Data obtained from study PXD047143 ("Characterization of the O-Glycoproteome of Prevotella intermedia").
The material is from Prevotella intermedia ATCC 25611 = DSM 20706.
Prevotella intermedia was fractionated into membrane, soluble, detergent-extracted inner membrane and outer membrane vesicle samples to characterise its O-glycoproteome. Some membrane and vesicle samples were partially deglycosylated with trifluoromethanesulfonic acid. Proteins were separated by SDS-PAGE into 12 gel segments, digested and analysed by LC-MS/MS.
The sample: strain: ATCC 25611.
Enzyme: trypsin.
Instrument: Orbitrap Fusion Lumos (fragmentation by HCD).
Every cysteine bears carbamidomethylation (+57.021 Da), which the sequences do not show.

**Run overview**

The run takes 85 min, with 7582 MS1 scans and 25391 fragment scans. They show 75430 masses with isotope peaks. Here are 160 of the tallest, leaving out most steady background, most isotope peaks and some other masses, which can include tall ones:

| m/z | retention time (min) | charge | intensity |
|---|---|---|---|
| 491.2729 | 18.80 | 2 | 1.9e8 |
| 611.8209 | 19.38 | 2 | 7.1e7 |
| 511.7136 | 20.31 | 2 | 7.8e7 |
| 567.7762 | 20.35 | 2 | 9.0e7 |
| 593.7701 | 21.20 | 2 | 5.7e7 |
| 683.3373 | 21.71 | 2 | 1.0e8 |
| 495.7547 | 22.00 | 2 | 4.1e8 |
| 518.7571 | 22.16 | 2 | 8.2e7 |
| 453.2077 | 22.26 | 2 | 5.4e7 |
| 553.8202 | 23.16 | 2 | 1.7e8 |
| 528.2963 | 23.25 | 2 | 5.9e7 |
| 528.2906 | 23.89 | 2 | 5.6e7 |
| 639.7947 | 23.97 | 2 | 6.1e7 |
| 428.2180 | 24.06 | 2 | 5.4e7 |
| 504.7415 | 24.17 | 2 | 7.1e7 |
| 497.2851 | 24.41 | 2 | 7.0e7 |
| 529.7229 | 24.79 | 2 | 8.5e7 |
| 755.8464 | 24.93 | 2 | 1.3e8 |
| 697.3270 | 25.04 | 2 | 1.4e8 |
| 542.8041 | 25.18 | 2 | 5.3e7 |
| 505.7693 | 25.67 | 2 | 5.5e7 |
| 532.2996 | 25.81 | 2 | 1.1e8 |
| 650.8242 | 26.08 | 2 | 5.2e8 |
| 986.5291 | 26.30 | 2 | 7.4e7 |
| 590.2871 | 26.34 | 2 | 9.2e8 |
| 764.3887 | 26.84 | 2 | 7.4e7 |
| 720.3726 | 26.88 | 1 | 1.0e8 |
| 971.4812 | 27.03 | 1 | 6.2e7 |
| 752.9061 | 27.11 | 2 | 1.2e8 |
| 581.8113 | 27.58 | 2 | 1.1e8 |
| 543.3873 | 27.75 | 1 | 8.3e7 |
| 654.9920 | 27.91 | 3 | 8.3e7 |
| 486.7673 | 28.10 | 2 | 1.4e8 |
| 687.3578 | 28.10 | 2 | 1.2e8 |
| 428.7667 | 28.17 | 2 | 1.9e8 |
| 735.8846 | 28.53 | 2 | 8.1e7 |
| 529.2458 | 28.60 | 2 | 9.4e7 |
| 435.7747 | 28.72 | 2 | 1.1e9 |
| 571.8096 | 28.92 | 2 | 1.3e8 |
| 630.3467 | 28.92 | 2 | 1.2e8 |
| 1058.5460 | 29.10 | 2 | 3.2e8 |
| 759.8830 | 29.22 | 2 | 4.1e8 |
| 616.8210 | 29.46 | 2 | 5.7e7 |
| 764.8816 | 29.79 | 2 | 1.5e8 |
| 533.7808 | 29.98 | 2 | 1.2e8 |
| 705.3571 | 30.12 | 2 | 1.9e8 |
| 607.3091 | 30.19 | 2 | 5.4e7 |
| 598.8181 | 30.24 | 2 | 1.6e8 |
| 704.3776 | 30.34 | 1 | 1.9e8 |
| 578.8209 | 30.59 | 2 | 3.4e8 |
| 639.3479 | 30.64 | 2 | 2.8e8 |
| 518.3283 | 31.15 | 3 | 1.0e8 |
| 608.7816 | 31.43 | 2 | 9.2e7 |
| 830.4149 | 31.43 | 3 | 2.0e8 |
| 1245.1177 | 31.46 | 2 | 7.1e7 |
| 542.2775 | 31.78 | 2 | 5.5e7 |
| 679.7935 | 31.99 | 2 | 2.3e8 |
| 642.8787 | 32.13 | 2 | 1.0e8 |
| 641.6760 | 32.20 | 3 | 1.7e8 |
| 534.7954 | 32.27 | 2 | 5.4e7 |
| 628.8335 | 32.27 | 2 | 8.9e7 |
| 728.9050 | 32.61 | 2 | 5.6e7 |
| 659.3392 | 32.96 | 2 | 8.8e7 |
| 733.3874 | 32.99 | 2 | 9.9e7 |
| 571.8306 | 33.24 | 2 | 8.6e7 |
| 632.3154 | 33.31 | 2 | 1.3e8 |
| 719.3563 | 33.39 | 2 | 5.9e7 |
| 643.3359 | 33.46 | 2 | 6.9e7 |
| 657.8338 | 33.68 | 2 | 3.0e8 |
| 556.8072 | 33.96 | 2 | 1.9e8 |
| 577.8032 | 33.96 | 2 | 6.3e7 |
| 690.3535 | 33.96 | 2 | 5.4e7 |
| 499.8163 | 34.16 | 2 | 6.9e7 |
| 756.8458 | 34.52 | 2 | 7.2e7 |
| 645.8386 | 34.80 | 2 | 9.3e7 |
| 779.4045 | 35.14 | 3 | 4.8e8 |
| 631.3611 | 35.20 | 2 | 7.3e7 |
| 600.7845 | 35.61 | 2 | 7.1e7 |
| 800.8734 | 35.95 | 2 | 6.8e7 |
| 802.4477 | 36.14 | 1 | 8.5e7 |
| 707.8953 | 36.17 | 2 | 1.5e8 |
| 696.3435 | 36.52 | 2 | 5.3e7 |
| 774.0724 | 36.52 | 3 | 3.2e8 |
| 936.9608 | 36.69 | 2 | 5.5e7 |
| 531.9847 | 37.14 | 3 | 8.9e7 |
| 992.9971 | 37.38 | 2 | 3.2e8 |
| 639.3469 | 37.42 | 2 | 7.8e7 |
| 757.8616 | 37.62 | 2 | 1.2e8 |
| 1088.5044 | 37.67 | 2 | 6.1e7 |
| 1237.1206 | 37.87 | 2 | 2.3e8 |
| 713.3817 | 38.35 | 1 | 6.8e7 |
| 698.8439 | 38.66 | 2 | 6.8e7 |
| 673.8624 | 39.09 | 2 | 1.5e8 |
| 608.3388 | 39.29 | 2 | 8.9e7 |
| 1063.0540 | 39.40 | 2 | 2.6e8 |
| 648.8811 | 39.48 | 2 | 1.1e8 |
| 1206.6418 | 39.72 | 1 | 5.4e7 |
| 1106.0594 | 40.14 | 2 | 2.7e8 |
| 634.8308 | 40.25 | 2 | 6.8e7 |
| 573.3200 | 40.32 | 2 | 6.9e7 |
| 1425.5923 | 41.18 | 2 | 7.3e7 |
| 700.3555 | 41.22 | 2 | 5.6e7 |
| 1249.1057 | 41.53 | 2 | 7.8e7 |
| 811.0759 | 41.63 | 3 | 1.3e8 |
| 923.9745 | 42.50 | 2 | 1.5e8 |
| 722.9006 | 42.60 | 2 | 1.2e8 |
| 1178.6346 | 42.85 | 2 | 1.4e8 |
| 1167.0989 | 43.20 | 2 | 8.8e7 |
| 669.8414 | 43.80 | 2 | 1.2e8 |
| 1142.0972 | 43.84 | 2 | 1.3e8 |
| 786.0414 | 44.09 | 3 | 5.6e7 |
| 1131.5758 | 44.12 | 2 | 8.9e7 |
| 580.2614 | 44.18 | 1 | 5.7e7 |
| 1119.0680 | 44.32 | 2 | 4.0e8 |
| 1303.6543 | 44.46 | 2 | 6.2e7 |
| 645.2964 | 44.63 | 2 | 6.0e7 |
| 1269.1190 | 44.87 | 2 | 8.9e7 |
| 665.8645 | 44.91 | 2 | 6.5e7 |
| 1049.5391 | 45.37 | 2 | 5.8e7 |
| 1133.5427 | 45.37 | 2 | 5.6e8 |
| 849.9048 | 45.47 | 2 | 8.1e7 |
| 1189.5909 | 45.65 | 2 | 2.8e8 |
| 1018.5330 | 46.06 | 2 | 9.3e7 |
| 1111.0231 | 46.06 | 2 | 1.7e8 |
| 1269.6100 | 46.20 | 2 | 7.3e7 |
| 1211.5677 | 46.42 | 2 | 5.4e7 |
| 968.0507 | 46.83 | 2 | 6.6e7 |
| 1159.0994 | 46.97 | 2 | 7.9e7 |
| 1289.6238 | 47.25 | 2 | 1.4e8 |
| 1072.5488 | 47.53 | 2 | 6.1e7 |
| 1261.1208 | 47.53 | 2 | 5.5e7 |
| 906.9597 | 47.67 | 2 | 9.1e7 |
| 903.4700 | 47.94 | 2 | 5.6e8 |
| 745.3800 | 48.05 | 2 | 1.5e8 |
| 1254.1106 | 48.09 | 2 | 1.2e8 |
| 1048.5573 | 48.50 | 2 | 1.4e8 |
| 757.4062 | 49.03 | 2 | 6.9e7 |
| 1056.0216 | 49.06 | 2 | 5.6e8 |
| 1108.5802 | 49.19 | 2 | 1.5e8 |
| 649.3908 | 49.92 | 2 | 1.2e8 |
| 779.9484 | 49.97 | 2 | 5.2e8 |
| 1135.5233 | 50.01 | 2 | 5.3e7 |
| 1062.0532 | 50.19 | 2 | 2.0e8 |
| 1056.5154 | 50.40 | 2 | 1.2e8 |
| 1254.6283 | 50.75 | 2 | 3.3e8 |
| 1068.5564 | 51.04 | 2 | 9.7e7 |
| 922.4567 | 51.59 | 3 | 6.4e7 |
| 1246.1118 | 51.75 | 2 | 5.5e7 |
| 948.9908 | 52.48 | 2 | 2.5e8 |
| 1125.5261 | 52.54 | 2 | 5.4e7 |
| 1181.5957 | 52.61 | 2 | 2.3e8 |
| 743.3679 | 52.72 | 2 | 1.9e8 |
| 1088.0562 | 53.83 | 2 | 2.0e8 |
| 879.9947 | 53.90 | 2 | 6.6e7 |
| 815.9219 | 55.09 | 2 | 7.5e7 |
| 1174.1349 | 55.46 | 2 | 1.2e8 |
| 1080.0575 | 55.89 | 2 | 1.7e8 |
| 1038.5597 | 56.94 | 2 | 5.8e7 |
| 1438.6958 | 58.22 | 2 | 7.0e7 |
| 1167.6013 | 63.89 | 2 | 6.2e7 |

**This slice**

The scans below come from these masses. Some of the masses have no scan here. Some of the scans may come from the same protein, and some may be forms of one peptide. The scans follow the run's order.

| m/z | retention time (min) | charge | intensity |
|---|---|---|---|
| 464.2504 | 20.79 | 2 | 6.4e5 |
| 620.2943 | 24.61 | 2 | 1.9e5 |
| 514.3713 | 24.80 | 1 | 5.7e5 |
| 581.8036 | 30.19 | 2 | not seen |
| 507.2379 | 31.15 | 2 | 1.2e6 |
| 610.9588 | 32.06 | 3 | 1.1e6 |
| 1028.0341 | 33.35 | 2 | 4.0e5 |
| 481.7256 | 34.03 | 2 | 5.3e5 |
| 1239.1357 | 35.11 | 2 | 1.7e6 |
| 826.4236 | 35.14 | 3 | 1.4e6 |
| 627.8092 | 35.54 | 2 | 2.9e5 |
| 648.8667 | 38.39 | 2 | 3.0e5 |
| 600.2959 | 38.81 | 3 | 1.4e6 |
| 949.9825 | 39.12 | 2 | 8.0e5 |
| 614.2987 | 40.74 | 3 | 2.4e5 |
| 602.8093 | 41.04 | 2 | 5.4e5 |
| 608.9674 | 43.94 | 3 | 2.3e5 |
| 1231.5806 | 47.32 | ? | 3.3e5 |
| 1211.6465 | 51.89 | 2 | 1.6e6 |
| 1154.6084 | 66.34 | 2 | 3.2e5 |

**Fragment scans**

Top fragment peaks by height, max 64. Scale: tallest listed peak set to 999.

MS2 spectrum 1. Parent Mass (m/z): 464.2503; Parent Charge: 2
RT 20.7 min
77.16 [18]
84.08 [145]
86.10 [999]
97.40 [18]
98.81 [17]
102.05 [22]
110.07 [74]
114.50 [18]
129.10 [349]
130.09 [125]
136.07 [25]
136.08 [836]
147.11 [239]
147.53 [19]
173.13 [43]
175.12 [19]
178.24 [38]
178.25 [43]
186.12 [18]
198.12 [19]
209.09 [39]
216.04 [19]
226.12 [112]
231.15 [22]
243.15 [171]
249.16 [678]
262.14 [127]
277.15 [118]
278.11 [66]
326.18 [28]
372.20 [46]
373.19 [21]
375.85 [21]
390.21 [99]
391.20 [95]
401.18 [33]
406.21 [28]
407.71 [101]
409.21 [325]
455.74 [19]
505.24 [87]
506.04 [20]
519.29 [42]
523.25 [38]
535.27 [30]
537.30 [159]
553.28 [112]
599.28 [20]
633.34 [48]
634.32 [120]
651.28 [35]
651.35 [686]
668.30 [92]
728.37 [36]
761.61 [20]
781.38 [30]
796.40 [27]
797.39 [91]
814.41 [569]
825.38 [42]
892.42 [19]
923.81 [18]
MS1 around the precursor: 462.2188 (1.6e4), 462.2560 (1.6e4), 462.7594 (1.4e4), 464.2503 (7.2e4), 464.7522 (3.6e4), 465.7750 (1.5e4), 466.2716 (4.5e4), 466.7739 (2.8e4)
Call: LYNKFDK
ID confidence: confident
What each peak is:
- 84.08: K-NH3 immonium
- 86.10: L/I immonium
- 129.10: y1-H2O
- 130.09: y1-NH3
- 136.08: Y immonium
- 147.11: y1
- 243.15: int(NK)
- 249.16: a2
- 262.14: y2
- 277.15: b2
- 278.11: int(YN)
- 326.18: y5 2+
- 373.19: b3-H2O
- 390.21: int(NKF)
- 391.20: b3
- 406.21: int(YNK)
- 407.71: y6 2+
- 409.21: y3
- 455.74: prec-NH3 2+
- 505.24: int(NKFD)
- 519.29: b4
- 537.30: y4
- 553.28: int(YNKF)
- 633.34: y5-H2O
- 634.32: y5-NH3
- 651.35: y5
- 781.38: b6
- 796.40: y6-H2O
- 797.39: y6-NH3
- 814.41: y6

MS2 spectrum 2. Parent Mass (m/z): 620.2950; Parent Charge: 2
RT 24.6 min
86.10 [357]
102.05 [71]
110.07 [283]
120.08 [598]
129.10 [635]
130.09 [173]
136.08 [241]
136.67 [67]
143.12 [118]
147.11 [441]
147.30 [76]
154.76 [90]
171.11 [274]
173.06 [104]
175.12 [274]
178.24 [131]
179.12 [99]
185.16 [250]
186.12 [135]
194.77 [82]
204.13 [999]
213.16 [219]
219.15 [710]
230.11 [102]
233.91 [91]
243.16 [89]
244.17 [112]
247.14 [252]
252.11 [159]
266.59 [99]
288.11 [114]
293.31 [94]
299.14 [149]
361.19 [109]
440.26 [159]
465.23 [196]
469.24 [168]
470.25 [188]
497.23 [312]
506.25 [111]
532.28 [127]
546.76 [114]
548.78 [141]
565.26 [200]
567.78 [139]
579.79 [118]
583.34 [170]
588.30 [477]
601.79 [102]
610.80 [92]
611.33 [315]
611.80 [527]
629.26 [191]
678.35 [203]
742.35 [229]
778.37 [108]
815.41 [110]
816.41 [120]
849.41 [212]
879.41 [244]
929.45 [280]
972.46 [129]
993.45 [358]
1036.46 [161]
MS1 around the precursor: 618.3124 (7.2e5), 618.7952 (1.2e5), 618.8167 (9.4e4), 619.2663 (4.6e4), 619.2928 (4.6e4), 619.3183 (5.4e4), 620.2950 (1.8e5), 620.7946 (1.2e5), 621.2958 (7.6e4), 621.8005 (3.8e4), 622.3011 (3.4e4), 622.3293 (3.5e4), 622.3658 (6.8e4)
Call: FVNHLM[+15.9949]YDGK
ID confidence: confident
What each peak is:
- 86.10: L/I immonium
- 110.07: H immonium
- 120.08: F immonium
- 129.10: y1-H2O
- 130.09: y1-NH3
- 136.08: Y immonium
- 147.11: y1
- 173.06: int(DG)
- 186.12: y2-H2O
- 204.13: y2
- 219.15: a2
- 247.14: b2
- 252.11: int(NH)
- 361.19: b3
- 465.23: y8-CH4SO 2+
- 497.23: y8 2+
- 546.76: y9 2+
- 565.26: y5-CH4SO
- 588.30: prec-CH4SO 2+
- 611.33: b5
- 629.26: y5
- 678.35: y6-CH4SO
- 742.35: y6
- 815.41: y7-CH4SO
- 879.41: y7
- 929.45: y8-CH4SO
- 972.46: b8-CH4SO
- 993.45: y8
- 1036.46: b8

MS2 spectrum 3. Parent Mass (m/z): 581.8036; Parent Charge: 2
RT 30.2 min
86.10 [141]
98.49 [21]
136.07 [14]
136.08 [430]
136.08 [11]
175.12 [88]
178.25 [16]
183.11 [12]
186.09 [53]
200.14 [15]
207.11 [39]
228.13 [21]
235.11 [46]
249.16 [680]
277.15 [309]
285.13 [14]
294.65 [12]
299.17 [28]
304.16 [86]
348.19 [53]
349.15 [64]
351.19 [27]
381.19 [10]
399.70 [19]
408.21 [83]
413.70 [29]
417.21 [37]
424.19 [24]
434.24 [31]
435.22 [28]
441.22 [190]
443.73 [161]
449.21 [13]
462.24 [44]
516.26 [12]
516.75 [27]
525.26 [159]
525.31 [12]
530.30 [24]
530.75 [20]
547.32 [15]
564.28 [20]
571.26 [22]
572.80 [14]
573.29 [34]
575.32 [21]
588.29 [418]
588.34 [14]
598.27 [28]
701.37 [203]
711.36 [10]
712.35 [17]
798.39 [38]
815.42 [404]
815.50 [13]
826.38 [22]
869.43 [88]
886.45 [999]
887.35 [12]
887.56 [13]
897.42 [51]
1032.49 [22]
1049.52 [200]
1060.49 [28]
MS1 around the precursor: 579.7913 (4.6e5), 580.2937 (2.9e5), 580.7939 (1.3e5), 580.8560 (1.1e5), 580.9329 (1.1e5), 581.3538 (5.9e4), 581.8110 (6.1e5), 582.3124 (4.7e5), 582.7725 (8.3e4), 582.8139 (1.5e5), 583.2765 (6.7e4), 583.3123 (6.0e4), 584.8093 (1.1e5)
Call: LYANLFHER
ID confidence: confident
What each peak is:
- 86.10: L/I immonium
- 136.08: Y immonium
- 175.12: y1
- 186.09: int(AN)
- 200.14: int(NL-CO)
- 207.11: int(YA-CO)
- 228.13: int(NL)
- 235.11: int(YA)
- 249.16: a2
- 277.15: b2
- 285.13: int(FH)
- 294.65: y4 2+
- 299.17: int(ANL)
- 304.16: y2
- 348.19: b3
- 349.15: int(YAN)
- 351.19: y5 2+
- 399.70: y6-NH3 2+
- 408.21: y6 2+
- 424.19: y3-NH3
- 434.24: a4
- 435.22: y7-NH3 2+
- 441.22: y3
- 443.73: y7 2+
- 462.24: b4
- 516.26: y8-H2O 2+
- 516.75: y8-NH3 2+
- 525.26: y8 2+
- 547.32: a5
- 571.26: y4-NH3
- 572.80: prec-H2O 2+
- 573.29: prec-NH3 2+
- 575.32: b5
- 588.29: y4
- 701.37: y5
- 798.39: y6-NH3
- 815.42: y6
- 869.43: y7-NH3
- 886.45: y7
- 1032.49: y8-NH3
- 1049.52: y8

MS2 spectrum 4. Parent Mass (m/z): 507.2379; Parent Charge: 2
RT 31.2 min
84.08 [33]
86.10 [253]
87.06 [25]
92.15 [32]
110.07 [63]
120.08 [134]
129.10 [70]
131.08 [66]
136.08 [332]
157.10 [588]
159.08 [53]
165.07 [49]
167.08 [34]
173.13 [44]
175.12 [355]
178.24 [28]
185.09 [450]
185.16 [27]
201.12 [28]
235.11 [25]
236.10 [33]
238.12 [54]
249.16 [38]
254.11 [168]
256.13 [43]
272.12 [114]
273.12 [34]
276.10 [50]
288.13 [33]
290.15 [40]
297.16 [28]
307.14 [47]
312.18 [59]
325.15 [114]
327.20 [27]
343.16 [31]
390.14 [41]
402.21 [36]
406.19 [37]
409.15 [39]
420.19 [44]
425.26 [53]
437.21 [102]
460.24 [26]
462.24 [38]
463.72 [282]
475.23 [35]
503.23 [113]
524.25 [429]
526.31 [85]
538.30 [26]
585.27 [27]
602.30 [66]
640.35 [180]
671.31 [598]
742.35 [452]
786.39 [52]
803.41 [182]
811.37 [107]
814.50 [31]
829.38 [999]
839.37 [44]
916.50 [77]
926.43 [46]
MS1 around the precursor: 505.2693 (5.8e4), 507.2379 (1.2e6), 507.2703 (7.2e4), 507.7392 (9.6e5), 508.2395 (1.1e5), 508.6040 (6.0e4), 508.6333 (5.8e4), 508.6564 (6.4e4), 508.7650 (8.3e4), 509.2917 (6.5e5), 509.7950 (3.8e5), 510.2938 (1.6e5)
Call: SPSAFSFDR
ID confidence: confident
What each peak is:
- 120.08: F immonium
- 131.08: int(SA-CO)
- 157.10: a2
- 159.08: int(SA)
- 167.08: b2-H2O
- 175.12: y1
- 185.09: b2
- 235.11: int(FS)
- 238.12: int(PSA-H2O)
- 254.11: b3-H2O
- 256.13: int(PSA)
- 272.12: b3
- 273.12: y2-NH3
- 290.15: y2
- 325.15: b4-H2O
- 343.16: b4
- 406.19: y7-H2O 2+
- 420.19: y3-NH3
- 437.21: y3
- 463.72: y8 2+
- 524.25: y4
- 671.31: y5
- 742.35: y6
- 811.37: y7-H2O
- 829.38: y7
- 926.43: y8

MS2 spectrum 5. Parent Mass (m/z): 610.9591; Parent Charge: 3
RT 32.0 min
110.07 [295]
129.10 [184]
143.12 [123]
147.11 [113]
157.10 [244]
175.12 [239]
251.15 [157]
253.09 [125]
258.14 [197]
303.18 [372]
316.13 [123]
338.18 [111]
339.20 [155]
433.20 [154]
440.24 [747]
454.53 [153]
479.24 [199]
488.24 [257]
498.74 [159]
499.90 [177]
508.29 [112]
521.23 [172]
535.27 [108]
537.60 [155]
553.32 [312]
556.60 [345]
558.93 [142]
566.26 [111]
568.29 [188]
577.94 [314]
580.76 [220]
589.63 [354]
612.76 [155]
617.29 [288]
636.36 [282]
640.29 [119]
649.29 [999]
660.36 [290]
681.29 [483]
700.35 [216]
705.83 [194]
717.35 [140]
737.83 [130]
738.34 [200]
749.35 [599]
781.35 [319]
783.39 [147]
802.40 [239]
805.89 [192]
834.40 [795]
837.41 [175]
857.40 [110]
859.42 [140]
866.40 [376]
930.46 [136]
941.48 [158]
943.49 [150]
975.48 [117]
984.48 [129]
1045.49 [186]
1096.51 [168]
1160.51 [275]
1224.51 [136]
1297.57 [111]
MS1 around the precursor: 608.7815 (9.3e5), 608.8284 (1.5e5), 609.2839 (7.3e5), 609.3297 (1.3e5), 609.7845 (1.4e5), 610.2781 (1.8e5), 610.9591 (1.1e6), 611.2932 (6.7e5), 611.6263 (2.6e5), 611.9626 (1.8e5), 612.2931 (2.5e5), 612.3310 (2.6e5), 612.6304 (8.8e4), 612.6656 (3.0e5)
Call: VGLSLHDDFM[+15.9949]M[+15.9949]LHQR
ID confidence: confident
What each peak is:
- 110.07: H immonium
- 129.10: a2
- 157.10: b2
- 175.12: y1
- 258.14: int(GLS)
- 303.18: y2
- 338.18: int(SLH)
- 339.20: b4-H2O
- 440.24: y3
- 521.23: y12 3+
- 553.32: y4
- 558.93: y13 3+
- 566.26: b10 2+
- 577.94: y14 3+
- 580.76: y9-CH4SO 2+
- 589.63: prec-CH4SO 3+
- 612.76: y9 2+
- 636.36: y5-CH4SO
- 649.29: y10-CH4SO 2+
- 681.29: y10 2+
- 700.35: y5
- 705.83: y11-CH4SO 2+
- 737.83: y11 2+
- 738.34: y11 2+ isotope
- 749.35: y12-CH4SO 2+
- 781.35: y12 2+
- 783.39: y6-CH4SO
- 834.40: y14-CH4SO 2+
- 837.41: b8
- 857.40: y14-H2O 2+
- 866.40: y14 2+
- 930.46: y7-CH4SO
- 984.48: b9
- 1045.49: y8-CH4SO
- 1160.51: y9-CH4SO
- 1224.51: y9
- 1297.57: y10-CH4SO

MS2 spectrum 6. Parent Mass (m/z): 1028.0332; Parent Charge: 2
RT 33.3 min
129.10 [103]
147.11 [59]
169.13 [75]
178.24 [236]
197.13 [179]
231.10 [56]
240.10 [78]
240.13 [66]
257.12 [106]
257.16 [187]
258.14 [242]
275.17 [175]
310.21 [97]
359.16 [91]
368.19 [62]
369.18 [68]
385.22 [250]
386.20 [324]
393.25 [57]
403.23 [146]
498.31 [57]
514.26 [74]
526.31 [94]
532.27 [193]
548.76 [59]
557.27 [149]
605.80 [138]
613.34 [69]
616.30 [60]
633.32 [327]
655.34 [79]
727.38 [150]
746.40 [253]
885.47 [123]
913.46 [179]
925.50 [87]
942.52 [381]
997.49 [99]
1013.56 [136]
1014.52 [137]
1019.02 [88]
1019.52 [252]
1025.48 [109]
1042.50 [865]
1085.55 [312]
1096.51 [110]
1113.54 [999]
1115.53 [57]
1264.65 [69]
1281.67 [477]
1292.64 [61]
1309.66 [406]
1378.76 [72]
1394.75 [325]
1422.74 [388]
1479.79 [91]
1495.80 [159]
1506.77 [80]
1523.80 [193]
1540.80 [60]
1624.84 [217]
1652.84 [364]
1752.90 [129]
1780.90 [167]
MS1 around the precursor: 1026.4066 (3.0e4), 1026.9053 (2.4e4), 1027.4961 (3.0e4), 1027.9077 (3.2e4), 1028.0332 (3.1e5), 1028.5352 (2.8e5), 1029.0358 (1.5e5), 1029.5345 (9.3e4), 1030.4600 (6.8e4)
Call: RQQLSNWEAPVLTEQQK
ID confidence: confident
What each peak is:
- 129.10: y1-H2O
- 147.11: y1
- 169.13: int(PV-CO)
- 197.13: int(PV)
- 231.10: int(TE)
- 257.12: int(QQ)
- 257.16: y2-H2O
- 258.14: y2-NH3
- 275.17: y2
- 310.21: int(PVL)
- 359.16: int(TEQ)
- 385.22: y3-H2O
- 386.20: y3-NH3
- 403.23: y3
- 498.31: a4
- 514.26: y4-H2O
- 526.31: b4
- 532.27: y4
- 548.76: b9-NH3 2+
- 557.27: b9 2+
- 605.80: b10 2+
- 613.34: b5
- 616.30: y5-NH3
- 633.32: y5
- 655.34: b11 2+
- 727.38: b6
- 746.40: y6
- 885.47: a7
- 913.46: b7
- 925.50: y8-NH3
- 942.52: y8
- 1013.56: y9
- 1014.52: a8
- 1019.02: prec-H2O 2+
- 1019.52: prec-NH3 2+
- 1025.48: b8-NH3
- 1042.50: b8
- 1085.55: a9
- 1096.51: b9-NH3
- 1113.54: b9
- 1281.67: a11
- 1292.64: b11-NH3
- 1309.66: b11
- 1394.75: a12
- 1422.74: b12
- 1495.80: a13
- 1506.77: b13-NH3
- 1523.80: b13
- 1624.84: y14-H2O
- 1652.84: b14
- 1752.90: y15-H2O
- 1780.90: b15

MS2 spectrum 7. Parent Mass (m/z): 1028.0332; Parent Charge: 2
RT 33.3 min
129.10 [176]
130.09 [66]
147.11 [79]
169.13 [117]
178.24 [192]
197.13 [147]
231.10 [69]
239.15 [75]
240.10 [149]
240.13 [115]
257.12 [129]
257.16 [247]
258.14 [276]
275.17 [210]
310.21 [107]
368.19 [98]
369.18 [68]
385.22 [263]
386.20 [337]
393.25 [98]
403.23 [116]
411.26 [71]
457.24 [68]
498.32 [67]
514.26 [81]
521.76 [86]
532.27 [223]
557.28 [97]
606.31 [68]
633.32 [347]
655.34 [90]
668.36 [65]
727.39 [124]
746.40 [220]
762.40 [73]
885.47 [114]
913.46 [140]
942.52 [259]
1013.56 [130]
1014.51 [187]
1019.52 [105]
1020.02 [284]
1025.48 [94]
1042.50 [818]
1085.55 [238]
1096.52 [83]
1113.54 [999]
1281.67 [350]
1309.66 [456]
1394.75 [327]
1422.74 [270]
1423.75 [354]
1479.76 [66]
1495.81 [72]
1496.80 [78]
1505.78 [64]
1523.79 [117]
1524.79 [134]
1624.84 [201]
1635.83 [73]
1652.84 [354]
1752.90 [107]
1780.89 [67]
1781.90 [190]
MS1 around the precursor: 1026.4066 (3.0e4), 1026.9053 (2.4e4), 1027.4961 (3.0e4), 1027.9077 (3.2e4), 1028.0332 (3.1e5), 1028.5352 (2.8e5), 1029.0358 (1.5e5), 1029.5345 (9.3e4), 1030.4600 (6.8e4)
The same precursor as scan 6 and at about the same time. The peaks in common include scan 6's y1, y2, y3, y4, y5, y6, y8 and y9.
Call: RQQLSNWEAPVLTEQQK
ID confidence: confident
What each peak is:
- 129.10: y1-H2O
- 130.09: y1-NH3
- 147.11: y1
- 169.13: int(PV-CO)
- 197.13: int(PV)
- 231.10: int(TE)
- 257.12: int(QQ)
- 257.16: y2-H2O
- 258.14: y2-NH3
- 275.17: y2
- 310.21: int(PVL)
- 385.22: y3-H2O
- 386.20: y3-NH3
- 403.23: y3
- 411.26: int(PVLT)
- 514.26: y4-H2O
- 521.76: b8 2+
- 532.27: y4
- 557.28: b9 2+
- 633.32: y5
- 655.34: b11 2+
- 668.36: int(PVLTEQ)
- 727.39: b6
- 746.40: y6
- 762.40: b13 2+
- 885.47: a7
- 913.46: b7
- 942.52: y8
- 1013.56: y9
- 1014.51: a8
- 1019.52: prec-NH3 2+
- 1025.48: b8-NH3
- 1042.50: b8
- 1085.55: a9
- 1096.52: b9-NH3
- 1113.54: b9
- 1281.67: a11
- 1309.66: b11
- 1394.75: a12
- 1422.74: b12
- 1423.75: b12 isotope
- 1495.81: a13
- 1505.78: b13-H2O
- 1523.79: b13
- 1524.79: b13 isotope
- 1624.84: y14-H2O
- 1652.84: b14
- 1752.90: y15-H2O
- 1780.89: b15

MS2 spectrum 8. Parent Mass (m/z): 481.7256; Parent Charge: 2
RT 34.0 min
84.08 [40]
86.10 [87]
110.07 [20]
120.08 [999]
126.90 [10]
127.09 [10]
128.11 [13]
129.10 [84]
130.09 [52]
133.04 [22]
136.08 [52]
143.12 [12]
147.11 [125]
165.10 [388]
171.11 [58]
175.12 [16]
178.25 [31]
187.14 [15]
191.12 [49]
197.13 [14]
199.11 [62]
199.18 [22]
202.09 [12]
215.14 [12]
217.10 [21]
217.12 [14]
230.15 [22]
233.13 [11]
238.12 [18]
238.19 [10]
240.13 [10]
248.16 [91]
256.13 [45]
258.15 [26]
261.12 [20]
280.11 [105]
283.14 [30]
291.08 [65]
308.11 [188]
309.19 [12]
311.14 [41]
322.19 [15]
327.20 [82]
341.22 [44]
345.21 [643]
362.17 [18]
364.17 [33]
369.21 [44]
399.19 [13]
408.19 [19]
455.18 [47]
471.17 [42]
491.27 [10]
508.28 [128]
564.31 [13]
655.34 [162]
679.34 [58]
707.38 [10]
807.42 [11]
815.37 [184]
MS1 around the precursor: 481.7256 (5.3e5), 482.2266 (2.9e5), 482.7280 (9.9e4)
Call: FCFYPTK
ID confidence: confident
What each peak is:
- 84.08: K-NH3 immonium
- 120.08: F immonium
- 129.10: y1-H2O
- 130.09: y1-NH3
- 133.04: C(cam) immonium
- 136.08: Y immonium
- 147.11: y1
- 171.11: int(PT-CO)
- 199.11: int(PT)
- 230.15: y2-H2O
- 233.13: int(YP-CO)
- 248.16: y2
- 261.12: int(YP)
- 280.11: a2
- 283.14: int(FY-CO)
- 308.11: b2
- 311.14: int(FY)
- 327.20: y3-H2O
- 345.21: y3
- 362.17: int(YPT)
- 399.19: y6-H2O 2+
- 408.19: y6 2+
- 455.18: b3
- 471.17: int(CFY)
- 508.28: y4
- 655.34: y5
- 815.37: y6

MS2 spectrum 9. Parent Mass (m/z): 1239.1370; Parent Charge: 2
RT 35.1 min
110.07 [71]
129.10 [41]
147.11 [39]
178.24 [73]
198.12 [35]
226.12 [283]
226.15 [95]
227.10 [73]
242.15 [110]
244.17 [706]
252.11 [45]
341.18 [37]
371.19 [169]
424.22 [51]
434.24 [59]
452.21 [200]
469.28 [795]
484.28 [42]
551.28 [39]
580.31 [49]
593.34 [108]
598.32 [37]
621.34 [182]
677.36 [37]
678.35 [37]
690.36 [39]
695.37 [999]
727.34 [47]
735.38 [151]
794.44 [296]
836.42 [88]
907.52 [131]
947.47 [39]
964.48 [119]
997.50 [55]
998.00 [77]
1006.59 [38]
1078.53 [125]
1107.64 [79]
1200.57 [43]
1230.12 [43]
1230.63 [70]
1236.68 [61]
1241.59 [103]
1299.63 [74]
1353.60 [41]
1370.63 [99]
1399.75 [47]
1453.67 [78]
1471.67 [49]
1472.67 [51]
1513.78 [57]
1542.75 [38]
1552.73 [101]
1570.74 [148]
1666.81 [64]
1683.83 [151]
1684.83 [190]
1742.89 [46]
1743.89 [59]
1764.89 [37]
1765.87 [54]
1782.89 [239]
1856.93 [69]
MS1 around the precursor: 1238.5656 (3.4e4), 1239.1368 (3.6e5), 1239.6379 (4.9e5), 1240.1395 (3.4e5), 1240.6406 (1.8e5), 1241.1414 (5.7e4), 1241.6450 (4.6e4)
Call: LQELHNTQNYETVIVPEPQPK
ID confidence: confident
What each peak is:
- 110.07: H immonium
- 129.10: y1-H2O
- 147.11: y1
- 198.12: int(PQ-CO)
- 226.12: int(PQ)
- 226.15: y2-H2O
- 227.10: int(PE)
- 242.15: b2
- 244.17: y2
- 252.11: int(HN)
- 371.19: b3
- 452.21: int(PEPQ)
- 469.28: y4
- 484.28: b4
- 580.31: y5-H2O
- 593.34: a5
- 598.32: y5
- 621.34: b5
- 677.36: y6-H2O
- 695.37: y6
- 727.34: b12-H2O 2+
- 735.38: b6
- 794.44: y7
- 836.42: b7
- 907.52: y8
- 964.48: b8
- 997.50: y17 2+
- 998.00: y17 2+ isotope
- 1006.59: y9
- 1078.53: b9
- 1107.64: y10
- 1230.12: prec-H2O 2+
- 1230.63: prec-NH3 2+
- 1236.68: y11
- 1241.59: b10
- 1353.60: b11-NH3
- 1370.63: b11
- 1399.75: y12
- 1453.67: b12-H2O
- 1471.67: b12
- 1472.67: b12 isotope
- 1513.78: y13
- 1542.75: a13
- 1552.73: b13-H2O
- 1570.74: b13
- 1666.81: b14-NH3
- 1683.83: b14
- 1684.83: b14 isotope
- 1742.89: y15
- 1743.89: y15 isotope
- 1764.89: b15-H2O
- 1765.87: b15-NH3
- 1782.89: b15
- 1856.93: y16

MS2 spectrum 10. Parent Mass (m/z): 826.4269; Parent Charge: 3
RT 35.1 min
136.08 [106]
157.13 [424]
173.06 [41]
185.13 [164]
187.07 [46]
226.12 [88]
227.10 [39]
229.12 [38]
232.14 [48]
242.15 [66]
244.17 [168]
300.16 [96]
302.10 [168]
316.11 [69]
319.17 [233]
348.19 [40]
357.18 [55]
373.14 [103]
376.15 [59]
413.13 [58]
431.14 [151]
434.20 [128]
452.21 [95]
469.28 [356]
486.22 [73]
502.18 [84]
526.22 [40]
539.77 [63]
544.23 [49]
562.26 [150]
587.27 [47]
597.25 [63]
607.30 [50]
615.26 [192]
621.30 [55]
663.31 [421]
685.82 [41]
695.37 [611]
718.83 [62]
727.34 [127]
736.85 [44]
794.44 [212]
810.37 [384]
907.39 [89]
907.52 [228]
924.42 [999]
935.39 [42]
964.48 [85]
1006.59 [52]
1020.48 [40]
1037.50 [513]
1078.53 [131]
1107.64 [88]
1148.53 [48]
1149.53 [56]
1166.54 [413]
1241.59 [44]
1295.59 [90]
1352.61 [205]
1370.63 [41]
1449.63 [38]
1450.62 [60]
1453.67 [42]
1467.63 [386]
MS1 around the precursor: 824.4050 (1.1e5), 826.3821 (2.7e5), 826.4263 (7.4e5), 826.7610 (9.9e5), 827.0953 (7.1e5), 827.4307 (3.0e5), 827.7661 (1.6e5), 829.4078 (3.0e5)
The same neutral mass as scan 9, in a different charge state and at about the same time. Recurring here: scan 9's b11, y2, y4, y6, y7, y8, y9 and y10.
Call: LQELHNTQNYETVIVPEPQPK
ID confidence: confident
What each peak is:
- 136.08: Y immonium
- 242.15: b2
- 244.17: y2
- 348.19: y6 2+
- 452.21: int(PEPQ)
- 469.28: y4
- 539.77: b9 2+
- 621.30: b10 2+
- 685.82: b11 2+
- 695.37: y6
- 727.34: b12-H2O 2+
- 794.44: y7
- 907.52: y8
- 964.48: b8
- 1006.59: y9
- 1078.53: b9
- 1107.64: y10
- 1241.59: b10
- 1370.63: b11
- 1453.67: b12-H2O
Apparently also in the isolation window: AIDGEEINFTQDSGR (2+, m/z 826.38): b2 185.13, y2 232.14, b3 300.16, y3 319.17, b4 357.18, y4 434.20, b5 486.22, y5 562.26, b6 615.26, y6 663.31, y7 810.37, y8 924.42, y9 1037.50, y10 1166.54, y11 1295.59, y12 1352.61, y13 1467.63

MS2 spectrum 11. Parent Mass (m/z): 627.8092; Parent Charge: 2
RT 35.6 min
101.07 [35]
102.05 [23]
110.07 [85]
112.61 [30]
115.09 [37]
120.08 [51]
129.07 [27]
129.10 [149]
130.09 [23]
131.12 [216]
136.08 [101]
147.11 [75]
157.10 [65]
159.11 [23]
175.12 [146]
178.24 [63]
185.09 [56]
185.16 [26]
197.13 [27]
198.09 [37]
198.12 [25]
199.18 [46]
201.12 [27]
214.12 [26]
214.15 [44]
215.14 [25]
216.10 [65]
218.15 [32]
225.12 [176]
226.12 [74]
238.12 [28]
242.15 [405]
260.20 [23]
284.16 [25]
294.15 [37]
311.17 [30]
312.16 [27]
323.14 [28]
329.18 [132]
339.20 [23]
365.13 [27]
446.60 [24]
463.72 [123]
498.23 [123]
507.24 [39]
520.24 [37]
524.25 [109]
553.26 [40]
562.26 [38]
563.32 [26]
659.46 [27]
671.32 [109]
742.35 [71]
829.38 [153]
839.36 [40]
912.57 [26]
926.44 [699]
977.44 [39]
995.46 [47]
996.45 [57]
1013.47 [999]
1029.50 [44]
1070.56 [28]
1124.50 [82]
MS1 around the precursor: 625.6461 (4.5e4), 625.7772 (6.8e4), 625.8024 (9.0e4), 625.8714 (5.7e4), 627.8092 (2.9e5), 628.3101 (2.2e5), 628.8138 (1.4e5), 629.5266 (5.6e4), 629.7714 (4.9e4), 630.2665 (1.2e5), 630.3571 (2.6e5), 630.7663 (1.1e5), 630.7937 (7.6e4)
Compared with scan 4, the neutral mass is about 241.14 Da heavier. Shared peaks include scan 4's y1, y4, y5, y6, y7, y8 and y8 2+.
Call: IQSPSAFSFDR
ID confidence: confident
What each peak is:
- 101.07: Q immonium
- 120.08: F immonium
- 157.10: int(SP-CO)
- 175.12: y1
- 185.09: int(SP)
- 198.09: int(QS-H2O)
- 214.15: a2
- 216.10: int(QS)
- 225.12: b2-NH3
- 242.15: b2
- 311.17: b3-H2O
- 312.16: b3-NH3
- 329.18: b3
- 463.72: y8 2+
- 498.23: y9-H2O 2+
- 507.24: y9 2+
- 524.25: y4
- 562.26: y10-H2O 2+
- 671.32: y5
- 742.35: y6
- 829.38: y7
- 926.44: y8
- 995.46: y9-H2O
- 996.45: y9-H2O isotope
- 1013.47: y9
- 1124.50: y10-NH3

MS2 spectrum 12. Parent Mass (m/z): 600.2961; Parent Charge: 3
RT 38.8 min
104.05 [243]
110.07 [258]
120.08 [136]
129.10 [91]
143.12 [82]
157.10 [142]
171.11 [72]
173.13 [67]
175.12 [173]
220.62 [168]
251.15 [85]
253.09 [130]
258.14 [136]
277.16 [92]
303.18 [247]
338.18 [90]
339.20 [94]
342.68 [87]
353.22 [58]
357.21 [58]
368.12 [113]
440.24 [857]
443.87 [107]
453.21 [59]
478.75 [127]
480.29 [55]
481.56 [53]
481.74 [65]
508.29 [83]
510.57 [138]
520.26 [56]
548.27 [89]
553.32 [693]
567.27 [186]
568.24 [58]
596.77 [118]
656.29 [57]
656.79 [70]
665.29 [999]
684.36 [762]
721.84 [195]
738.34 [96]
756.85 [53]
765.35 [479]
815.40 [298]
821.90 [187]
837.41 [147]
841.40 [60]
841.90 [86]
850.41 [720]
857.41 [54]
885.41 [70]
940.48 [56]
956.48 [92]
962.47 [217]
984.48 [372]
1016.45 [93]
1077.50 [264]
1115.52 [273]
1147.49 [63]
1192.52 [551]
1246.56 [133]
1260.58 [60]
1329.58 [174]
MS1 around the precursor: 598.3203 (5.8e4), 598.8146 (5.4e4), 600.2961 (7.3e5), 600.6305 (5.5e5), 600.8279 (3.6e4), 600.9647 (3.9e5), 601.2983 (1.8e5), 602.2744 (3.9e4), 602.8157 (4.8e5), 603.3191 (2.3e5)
Relative to scan 5, the neutral mass is about 31.99 Da lighter. Recurring here: scan 5's b2, b8, b9, y1, y2, y3 and y4. Moved by the same mass, divided by the ion's charge: scan 5's y9 to 1192.52, y9 2+ to 596.77, y10 2+ to 665.29, y11 2+ to 721.84, y12 2+ to 765.35.
Call: VGLSLHDDFMMLHQR
ID confidence: confident
What each peak is:
- 104.05: M immonium
- 110.07: H immonium
- 120.08: F immonium
- 129.10: a2
- 143.12: int(GL-CO)
- 157.10: b2
- 171.11: int(GL)
- 175.12: y1
- 220.62: y3 2+
- 251.15: int(LH)
- 253.09: int(HD)
- 258.14: int(GLS)
- 277.16: y4 2+
- 303.18: y2
- 338.18: int(SLH)
- 339.20: b4-H2O
- 342.68: y5 2+
- 357.21: b4
- 368.12: int(HDD)
- 440.24: y3
- 453.21: int(SLHD)
- 481.74: y7 2+
- 510.57: y12 3+
- 548.27: y13 3+
- 553.32: y4
- 567.27: y14 3+
- 596.77: y9 2+
- 656.29: y10-H2O 2+
- 656.79: y10-NH3 2+
- 665.29: y10 2+
- 684.36: y5
- 721.84: y11 2+
- 756.85: y12-NH3 2+
- 765.35: y12 2+
- 815.40: y6
- 821.90: y13 2+
- 837.41: b8
- 841.40: y14-H2O 2+
- 841.90: y14-NH3 2+
- 850.41: y14 2+
- 956.48: a9
- 962.47: y7
- 984.48: b9
- 1077.50: y8
- 1115.52: b10
- 1192.52: y9
- 1246.56: b11
- 1329.58: y10

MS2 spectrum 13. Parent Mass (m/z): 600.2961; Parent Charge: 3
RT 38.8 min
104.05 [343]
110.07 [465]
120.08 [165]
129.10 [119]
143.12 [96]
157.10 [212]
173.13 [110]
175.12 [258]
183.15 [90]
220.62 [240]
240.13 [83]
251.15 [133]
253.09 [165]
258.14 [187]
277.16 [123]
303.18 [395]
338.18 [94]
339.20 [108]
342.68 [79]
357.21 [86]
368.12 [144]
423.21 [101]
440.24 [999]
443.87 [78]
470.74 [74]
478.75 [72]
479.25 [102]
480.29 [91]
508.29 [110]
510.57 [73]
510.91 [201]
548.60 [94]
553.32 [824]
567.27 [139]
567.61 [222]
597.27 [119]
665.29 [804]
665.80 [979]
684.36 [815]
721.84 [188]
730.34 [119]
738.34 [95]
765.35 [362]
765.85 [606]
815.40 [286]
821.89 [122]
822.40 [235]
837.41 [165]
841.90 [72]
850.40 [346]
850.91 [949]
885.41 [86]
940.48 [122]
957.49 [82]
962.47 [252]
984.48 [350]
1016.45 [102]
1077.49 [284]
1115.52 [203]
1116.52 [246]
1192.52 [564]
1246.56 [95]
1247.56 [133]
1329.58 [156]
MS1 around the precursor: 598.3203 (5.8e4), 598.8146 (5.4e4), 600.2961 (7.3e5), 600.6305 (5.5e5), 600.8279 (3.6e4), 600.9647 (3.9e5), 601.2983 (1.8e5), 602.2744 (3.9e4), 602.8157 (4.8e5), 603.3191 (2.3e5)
The same precursor as scan 12 and at about the same time. The peaks in common include that scan's y10, y10 2+, y11 2+, y12 2+, y12 3+, y13 2+, y14 2+ and y14 3+.
Call: VGLSLHDDFMMLHQR
ID confidence: confident
What each peak is:
- 104.05: M immonium
- 110.07: H immonium
- 120.08: F immonium
- 129.10: a2
- 157.10: b2
- 175.12: y1
- 220.62: y3 2+
- 240.13: int(GLS-H2O)
- 251.15: int(LH)
- 253.09: int(HD)
- 258.14: int(GLS)
- 277.16: y4 2+
- 303.18: y2
- 338.18: int(SLH)
- 339.20: b4-H2O
- 342.68: y5 2+
- 357.21: b4
- 368.12: int(HDD)
- 423.21: y3-NH3
- 440.24: y3
- 510.57: y12 3+
- 553.32: y4
- 567.27: y14 3+
- 567.61: y14 3+ isotope
- 665.29: y10 2+
- 665.80: y10 2+ isotope
- 684.36: y5
- 721.84: y11 2+
- 765.35: y12 2+
- 765.85: y12 2+ isotope
- 815.40: y6
- 821.89: y13 2+
- 822.40: y13 2+ isotope
- 837.41: b8
- 841.90: y14-NH3 2+
- 850.40: y14 2+
- 962.47: y7
- 984.48: b9
- 1077.49: y8
- 1115.52: b10
- 1116.52: b10 isotope
- 1192.52: y9
- 1246.56: b11
- 1247.56: b11 isotope
- 1329.58: y10

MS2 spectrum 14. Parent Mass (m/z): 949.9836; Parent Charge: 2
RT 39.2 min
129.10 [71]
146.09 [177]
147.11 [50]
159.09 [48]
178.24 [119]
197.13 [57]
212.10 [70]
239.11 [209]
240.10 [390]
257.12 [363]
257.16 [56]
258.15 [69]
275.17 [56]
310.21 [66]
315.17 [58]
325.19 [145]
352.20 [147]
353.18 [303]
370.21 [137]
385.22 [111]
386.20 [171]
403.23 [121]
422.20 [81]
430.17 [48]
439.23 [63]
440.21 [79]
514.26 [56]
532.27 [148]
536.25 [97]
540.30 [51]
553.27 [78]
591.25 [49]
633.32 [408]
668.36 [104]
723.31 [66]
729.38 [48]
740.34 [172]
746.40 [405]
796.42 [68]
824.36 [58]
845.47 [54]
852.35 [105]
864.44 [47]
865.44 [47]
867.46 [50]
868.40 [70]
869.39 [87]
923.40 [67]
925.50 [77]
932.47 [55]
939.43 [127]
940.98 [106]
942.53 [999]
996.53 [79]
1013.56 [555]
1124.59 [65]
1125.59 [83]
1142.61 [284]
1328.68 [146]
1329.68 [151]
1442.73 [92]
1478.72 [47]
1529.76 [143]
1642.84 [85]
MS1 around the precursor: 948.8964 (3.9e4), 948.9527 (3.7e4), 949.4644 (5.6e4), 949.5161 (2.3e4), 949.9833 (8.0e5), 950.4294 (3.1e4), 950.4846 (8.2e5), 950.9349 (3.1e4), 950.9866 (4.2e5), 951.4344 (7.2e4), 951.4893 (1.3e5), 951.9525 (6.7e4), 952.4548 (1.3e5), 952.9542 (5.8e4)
Compared with scan 6, the neutral mass is about 156.10 Da lighter. The peaks in common include that scan's y1, y2, y3, y4, y5, y6, y8 and y9. Shifted by that mass: that scan's b4 to 370.21 (b3 here).
Call: QQLSNWEAPVLTEQQK
ID confidence: confident
What each peak is:
- 129.10: y1-H2O
- 147.11: y1
- 159.09: W immonium
- 197.13: int(PV)
- 239.11: b2-H2O
- 240.10: b2-NH3
- 257.12: b2
- 257.16: y2-H2O
- 258.15: y2-NH3
- 275.17: y2
- 310.21: int(PVL)
- 315.17: int(LSN)
- 352.20: b3-H2O
- 353.18: b3-NH3
- 370.21: b3
- 385.22: y3-H2O
- 386.20: y3-NH3
- 403.23: y3
- 430.17: int(NWE)
- 439.23: b4-H2O
- 440.21: b4-NH3
- 514.26: y4-H2O
- 532.27: y4
- 540.30: int(PVLTE)
- 553.27: b5-H2O
- 633.32: y5
- 668.36: int(PVLTEQ)
- 729.38: y6-NH3
- 740.34: b6-NH3
- 746.40: y6
- 845.47: y7
- 868.40: b7-H2O
- 925.50: y8-NH3
- 939.43: b8-H2O
- 940.98: prec-H2O 2+
- 942.53: y8
- 996.53: y9-NH3
- 1013.56: y9
- 1124.59: y10-H2O
- 1125.59: y10-NH3
- 1142.61: y10
- 1328.68: y11
- 1329.68: y11 isotope
- 1442.73: y12
- 1478.72: b13-H2O
- 1529.76: y13
- 1642.84: y14

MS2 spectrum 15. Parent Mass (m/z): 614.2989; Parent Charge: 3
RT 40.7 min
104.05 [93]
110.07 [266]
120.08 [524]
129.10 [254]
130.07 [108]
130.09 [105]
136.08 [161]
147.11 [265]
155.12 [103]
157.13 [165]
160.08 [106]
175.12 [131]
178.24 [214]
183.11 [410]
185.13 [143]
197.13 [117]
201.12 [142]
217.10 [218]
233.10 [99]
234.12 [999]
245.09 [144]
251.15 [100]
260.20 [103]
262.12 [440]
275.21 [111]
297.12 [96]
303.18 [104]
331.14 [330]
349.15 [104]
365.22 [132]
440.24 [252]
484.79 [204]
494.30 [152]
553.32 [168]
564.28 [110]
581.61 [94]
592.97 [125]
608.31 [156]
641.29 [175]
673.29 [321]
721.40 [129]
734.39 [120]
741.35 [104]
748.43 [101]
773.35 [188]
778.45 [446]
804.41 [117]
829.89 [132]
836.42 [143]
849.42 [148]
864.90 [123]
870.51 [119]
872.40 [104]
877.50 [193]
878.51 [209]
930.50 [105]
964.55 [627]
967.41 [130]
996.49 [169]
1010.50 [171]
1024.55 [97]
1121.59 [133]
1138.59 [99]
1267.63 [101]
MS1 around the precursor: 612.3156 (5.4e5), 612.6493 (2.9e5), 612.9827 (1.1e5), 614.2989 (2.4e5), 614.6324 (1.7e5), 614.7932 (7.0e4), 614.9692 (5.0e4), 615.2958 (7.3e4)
Call: [+26.0157]-VGLSLHDDFMM[+15.9949]LHQR
ID confidence: possible
Other contenders: [+26.0157]-VGLSLHDDFM[+15.9949]MLHQR, possible
Positional isomers that this scan does not fully resolve.
What each peak is, assuming the first:
- 104.05: M immonium
- 110.07: H immonium
- 120.08: F immonium
- 155.12: a2
- 175.12: y1
- 183.11: b2
- 303.18: y2
- 365.22: b4-H2O
- 440.24: y3
- 553.32: y4
- 592.97: prec-CH4SO 3+
- 641.29: y10-CH4SO 2+
- 673.29: y10 2+
- 741.35: y12-CH4SO 2+
- 773.35: y12 2+
- 829.89: y13 2+
- 1010.50: b9

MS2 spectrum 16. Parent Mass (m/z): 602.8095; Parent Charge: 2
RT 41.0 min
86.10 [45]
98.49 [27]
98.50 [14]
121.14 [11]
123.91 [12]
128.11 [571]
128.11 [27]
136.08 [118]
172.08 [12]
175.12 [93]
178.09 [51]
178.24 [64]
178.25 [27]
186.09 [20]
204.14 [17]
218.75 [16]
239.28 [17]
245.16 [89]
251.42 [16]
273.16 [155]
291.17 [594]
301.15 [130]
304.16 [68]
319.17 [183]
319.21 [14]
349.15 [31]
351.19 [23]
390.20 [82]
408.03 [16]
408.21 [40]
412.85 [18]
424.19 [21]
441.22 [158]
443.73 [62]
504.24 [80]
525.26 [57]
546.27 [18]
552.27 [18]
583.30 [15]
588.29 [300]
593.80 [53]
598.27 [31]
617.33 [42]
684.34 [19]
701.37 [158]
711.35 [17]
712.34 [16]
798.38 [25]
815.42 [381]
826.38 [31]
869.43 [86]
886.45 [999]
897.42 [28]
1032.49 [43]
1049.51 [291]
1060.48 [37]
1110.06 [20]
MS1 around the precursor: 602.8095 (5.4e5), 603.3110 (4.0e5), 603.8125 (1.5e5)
Relative to scan 3, the neutral mass is about 42.01 Da heavier. Shared peaks include scan 3's y5, y5 2+, y6, y6 2+, y7, y7 2+, y8 and y8 2+. Moved by the same mass: that scan's b2 to 319.17, b3 to 390.20, b4 to 504.24, b5 to 617.33.
Call: [+42.0106]-LYANLFHER
ID confidence: probable
What each peak is:
- 86.10: L/I immonium
- 128.11: a1
- 136.08: Y immonium
- 175.12: y1
- 186.09: int(AN)
- 291.17: a2
- 301.15: b2-H2O
- 304.16: y2
- 319.17: b2
- 349.15: int(YAN)
- 351.19: y5 2+
- 390.20: b3
- 408.21: y6 2+
- 424.19: y3-NH3
- 441.22: y3
- 443.73: y7 2+
- 504.24: b4
- 525.26: y8 2+
- 588.29: y4
- 593.80: prec-H2O 2+
- 617.33: b5
- 684.34: y5-NH3
- 701.37: y5
- 798.38: y6-NH3
- 815.42: y6
- 869.43: y7-NH3
- 886.45: y7
- 1032.49: y8-NH3
- 1049.51: y8

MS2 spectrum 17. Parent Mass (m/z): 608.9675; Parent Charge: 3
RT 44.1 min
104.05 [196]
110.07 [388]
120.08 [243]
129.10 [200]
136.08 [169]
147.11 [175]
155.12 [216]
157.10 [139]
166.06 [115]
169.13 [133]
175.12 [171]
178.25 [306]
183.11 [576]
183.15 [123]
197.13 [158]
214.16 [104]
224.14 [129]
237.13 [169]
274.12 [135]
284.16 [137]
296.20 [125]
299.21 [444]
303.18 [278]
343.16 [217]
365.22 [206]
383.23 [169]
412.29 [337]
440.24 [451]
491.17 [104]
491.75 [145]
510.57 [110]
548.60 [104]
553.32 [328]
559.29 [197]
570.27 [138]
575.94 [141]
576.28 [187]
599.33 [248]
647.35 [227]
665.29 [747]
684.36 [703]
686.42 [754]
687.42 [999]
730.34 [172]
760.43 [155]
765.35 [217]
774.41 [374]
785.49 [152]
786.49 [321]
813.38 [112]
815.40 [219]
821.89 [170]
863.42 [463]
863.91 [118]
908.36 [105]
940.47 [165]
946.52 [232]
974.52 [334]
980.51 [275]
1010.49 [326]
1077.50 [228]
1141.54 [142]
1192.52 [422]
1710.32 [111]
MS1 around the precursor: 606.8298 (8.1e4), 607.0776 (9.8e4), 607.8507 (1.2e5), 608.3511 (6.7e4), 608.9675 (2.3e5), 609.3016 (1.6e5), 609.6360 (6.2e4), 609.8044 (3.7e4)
Compared with scan 12, the neutral mass is about 26.01 Da heavier. The peaks in common include that scan's y5, y6, y8, y9, y10 2+, y12 2+, y12 3+ and y13 2+. Moved by the same mass: scan 12's b2 to 183.11, b4 to 383.23, b8 to 863.42, b9 to 1010.49, b10 to 1141.54.
Call: [+26.0157]-VGLSLHDDFMMLHQR
ID confidence: likely
What each peak is:
- 104.05: M immonium
- 110.07: H immonium
- 120.08: F immonium
- 155.12: a2
- 175.12: y1
- 183.11: b2
- 296.20: b3
- 303.18: y2
- 365.22: b4-H2O
- 383.23: b4
- 440.24: y3
- 510.57: y12 3+
- 553.32: y4
- 665.29: y10 2+
- 684.36: y5
- 765.35: y12 2+
- 813.38: y13-NH3 2+
- 815.40: y6
- 821.89: y13 2+
- 863.42: b8
- 1010.49: b9
- 1077.50: y8
- 1141.54: b10
- 1192.52: y9

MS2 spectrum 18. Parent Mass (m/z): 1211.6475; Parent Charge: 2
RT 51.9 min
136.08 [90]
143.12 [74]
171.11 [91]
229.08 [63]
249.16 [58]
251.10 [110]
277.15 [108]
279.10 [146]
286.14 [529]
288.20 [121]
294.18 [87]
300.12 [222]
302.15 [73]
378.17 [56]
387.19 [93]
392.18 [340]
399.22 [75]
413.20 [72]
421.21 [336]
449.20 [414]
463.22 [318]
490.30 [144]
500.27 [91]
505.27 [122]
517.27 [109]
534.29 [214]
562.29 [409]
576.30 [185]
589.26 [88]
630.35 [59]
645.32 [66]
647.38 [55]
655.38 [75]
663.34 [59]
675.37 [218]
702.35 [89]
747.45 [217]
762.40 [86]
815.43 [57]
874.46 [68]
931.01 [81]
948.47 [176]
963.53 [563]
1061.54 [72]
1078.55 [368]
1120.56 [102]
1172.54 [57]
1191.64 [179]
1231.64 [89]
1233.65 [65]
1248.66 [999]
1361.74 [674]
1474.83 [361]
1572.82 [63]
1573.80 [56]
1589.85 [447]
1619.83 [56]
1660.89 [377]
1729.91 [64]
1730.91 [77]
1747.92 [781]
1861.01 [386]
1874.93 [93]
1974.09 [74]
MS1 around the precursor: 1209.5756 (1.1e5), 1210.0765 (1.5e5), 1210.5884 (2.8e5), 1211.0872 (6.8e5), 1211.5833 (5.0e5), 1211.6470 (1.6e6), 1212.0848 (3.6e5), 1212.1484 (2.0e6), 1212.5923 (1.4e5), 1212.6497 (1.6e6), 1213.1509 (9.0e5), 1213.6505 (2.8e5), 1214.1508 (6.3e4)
Call: AVDYLLSADILGIDSETRPVFK
ID confidence: confident
What each peak is:
- 136.08: Y immonium
- 143.12: a2
- 171.11: b2
- 251.10: int(DY-CO)
- 277.15: y2-NH3
- 279.10: int(DY)
- 286.14: b3
- 294.18: y2
- 378.17: int(VDY)
- 387.19: int(LSAD)
- 392.18: int(DYL)
- 399.22: int(DILG)
- 421.21: a4
- 449.20: b4
- 490.30: y4
- 505.27: int(DYLL)
- 534.29: a5
- 562.29: b5
- 647.38: a6
- 675.37: b6
- 747.45: y6
- 762.40: b7
- 815.43: b8-H2O
- 874.46: y16 2+
- 931.01: y17 2+
- 948.47: b9
- 963.53: y8
- 1061.54: b10
- 1078.55: y9
- 1191.64: y10
- 1248.66: y11
- 1361.74: y12
- 1474.83: y13
- 1572.82: y14-NH3
- 1589.85: y14
- 1660.89: y15
- 1729.91: y16-H2O
- 1730.91: y16-H2O isotope
- 1747.92: y16
- 1861.01: y17
- 1974.09: y18

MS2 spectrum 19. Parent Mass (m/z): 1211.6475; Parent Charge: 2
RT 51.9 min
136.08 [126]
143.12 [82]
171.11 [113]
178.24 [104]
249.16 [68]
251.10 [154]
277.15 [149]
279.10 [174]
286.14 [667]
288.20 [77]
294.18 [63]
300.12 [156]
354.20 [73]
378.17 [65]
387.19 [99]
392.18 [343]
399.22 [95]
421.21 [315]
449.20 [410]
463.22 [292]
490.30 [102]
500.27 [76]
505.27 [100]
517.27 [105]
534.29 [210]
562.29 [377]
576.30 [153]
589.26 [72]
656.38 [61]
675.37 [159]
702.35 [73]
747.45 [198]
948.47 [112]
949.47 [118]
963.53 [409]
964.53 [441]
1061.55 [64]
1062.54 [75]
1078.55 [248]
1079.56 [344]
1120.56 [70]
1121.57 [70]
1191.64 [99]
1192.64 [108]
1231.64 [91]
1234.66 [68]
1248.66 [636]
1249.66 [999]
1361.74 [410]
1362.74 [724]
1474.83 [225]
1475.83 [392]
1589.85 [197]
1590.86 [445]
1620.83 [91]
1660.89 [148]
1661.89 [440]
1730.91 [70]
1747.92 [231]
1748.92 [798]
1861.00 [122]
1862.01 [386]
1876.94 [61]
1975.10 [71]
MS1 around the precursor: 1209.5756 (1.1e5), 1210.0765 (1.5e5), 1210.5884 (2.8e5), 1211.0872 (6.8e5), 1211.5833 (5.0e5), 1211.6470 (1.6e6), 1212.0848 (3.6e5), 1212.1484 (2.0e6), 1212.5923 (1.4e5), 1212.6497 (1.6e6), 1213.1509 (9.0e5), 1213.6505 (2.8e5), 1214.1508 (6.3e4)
The same precursor as scan 18 and at about the same time. Recurring here: scan 18's y10, y11, y12, y13, y14, y15, y16 and y17.
Call: AVDYLLSADILGIDSETRPVFK
ID confidence: confident
What each peak is:
- 136.08: Y immonium
- 143.12: a2
- 171.11: b2
- 277.15: y2-NH3
- 286.14: b3
- 294.18: y2
- 378.17: int(VDY)
- 387.19: int(LSAD)
- 392.18: int(DYL)
- 399.22: int(DILG)
- 421.21: a4
- 449.20: b4
- 490.30: y4
- 505.27: int(DYLL)
- 534.29: a5
- 562.29: b5
- 675.37: b6
- 747.45: y6
- 948.47: b9
- 949.47: b9 isotope
- 963.53: y8
- 964.53: y8 isotope
- 1061.55: b10
- 1062.54: b10 isotope
- 1078.55: y9
- 1191.64: y10
- 1192.64: y10 isotope
- 1248.66: y11
- 1361.74: y12
- 1474.83: y13
- 1475.83: y13 isotope
- 1589.85: y14
- 1660.89: y15
- 1730.91: y16-NH3
- 1747.92: y16
- 1861.00: y17

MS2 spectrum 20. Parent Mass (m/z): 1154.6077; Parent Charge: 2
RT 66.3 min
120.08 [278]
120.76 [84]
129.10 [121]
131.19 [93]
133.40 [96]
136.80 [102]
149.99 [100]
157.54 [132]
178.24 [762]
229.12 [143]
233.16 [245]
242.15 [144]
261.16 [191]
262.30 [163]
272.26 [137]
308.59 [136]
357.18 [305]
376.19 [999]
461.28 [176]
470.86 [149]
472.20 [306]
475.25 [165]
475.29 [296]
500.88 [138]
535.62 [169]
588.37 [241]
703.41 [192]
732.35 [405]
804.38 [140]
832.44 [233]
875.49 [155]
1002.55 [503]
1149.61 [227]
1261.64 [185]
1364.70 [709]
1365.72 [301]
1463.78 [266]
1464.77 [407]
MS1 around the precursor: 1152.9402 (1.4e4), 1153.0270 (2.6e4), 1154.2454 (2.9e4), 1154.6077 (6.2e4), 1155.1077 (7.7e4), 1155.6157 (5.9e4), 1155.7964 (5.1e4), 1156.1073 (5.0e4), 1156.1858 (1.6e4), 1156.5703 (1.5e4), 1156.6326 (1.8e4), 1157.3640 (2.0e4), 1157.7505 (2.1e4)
Call: FIDLQDIVSQFGIEDLSLQK
ID confidence: confident
What each peak is:
- 120.08: F immonium
- 129.10: y1-H2O
- 229.12: int(ID)
- 233.16: a2
- 242.15: int(LQ)
- 261.16: b2
- 357.18: int(DLQ)
- 376.19: b3
- 472.20: int(DLQD)
- 475.29: y4
- 588.37: y5
- 703.41: y6
- 732.35: b6
- 832.44: y7
- 1002.55: y9
- 1149.61: y10
- 1364.70: y12
- 1463.78: y13

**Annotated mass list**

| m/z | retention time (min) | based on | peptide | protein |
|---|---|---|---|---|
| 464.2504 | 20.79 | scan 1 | LYNKFDK | 3'-5' exonuclease (A0AAJ3VD30) |
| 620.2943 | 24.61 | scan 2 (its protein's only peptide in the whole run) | FVNHLM[+15.9949]YDGK | rpsG (rests on one peptide) |
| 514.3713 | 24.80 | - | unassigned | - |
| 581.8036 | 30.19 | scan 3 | LYANLFHER | 3'-5' exonuclease (A0AAJ3VD30) |
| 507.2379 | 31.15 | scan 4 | SPSAFSFDR | Uncharacterized protein (A0A2A6EFU5) |
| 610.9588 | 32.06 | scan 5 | VGLSLHDDFM[+15.9949]M[+15.9949]LHQR | 3'-5' exonuclease (A0AAJ3VD30) |
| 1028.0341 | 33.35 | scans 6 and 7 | RQQLSNWEAPVLTEQQK | 3'-5' exonuclease (A0AAJ3VD30) |
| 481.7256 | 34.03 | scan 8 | FCFYPTK | Uncharacterized protein (A0A2A6EFU5) |
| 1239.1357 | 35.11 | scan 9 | LQELHNTQNYETVIVPEPQPK | 3'-5' exonuclease (A0AAJ3VD30) |
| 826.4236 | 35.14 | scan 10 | LQELHNTQNYETVIVPEPQPK | 3'-5' exonuclease (A0AAJ3VD30) |
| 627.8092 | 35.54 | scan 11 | IQSPSAFSFDR | Uncharacterized protein (A0A2A6EFU5) |
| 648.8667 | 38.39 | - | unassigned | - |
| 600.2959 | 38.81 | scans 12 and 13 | VGLSLHDDFMMLHQR | 3'-5' exonuclease (A0AAJ3VD30) |
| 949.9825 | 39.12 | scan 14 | QQLSNWEAPVLTEQQK | 3'-5' exonuclease (A0AAJ3VD30) |
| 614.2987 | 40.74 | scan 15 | [+26.0157]-VGLSLHDDFMM[+15.9949]LHQR (site uncertain) | 3'-5' exonuclease (A0AAJ3VD30) |
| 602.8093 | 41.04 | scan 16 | [+42.0106]-LYANLFHER | 3'-5' exonuclease (A0AAJ3VD30) |
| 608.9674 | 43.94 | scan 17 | [+26.0157]-VGLSLHDDFMMLHQR (uncertain) | 3'-5' exonuclease (A0AAJ3VD30), if the peptide is right |
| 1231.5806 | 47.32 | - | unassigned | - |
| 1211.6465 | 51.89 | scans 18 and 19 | AVDYLLSADILGIDSETRPVFK | 3'-5' exonuclease (A0AAJ3VD30) |
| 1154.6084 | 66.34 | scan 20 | FIDLQDIVSQFGIEDLSLQK | 3'-5' exonuclease (A0AAJ3VD30) |

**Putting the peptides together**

- Scans 1, 3, 5, 6, 7, 9, 10, 12, 13, 14, 15, 16, 18, 19 and 20: 8 peptides of 3'-5' exonuclease (CTM53_08765, A0AAJ3VD30). These scans cover residues 5-11, 38-59, 103-117, 125-153, 157-173 and 190-210 of its 227 residues. Scan 17 may belong here too.
- Scans 4, 8 and 11: 3 peptides of Uncharacterized protein (CLI71_05685, A0A2A6EFU5). These scans cover residues 29-39 and 84-90 of its 203 residues.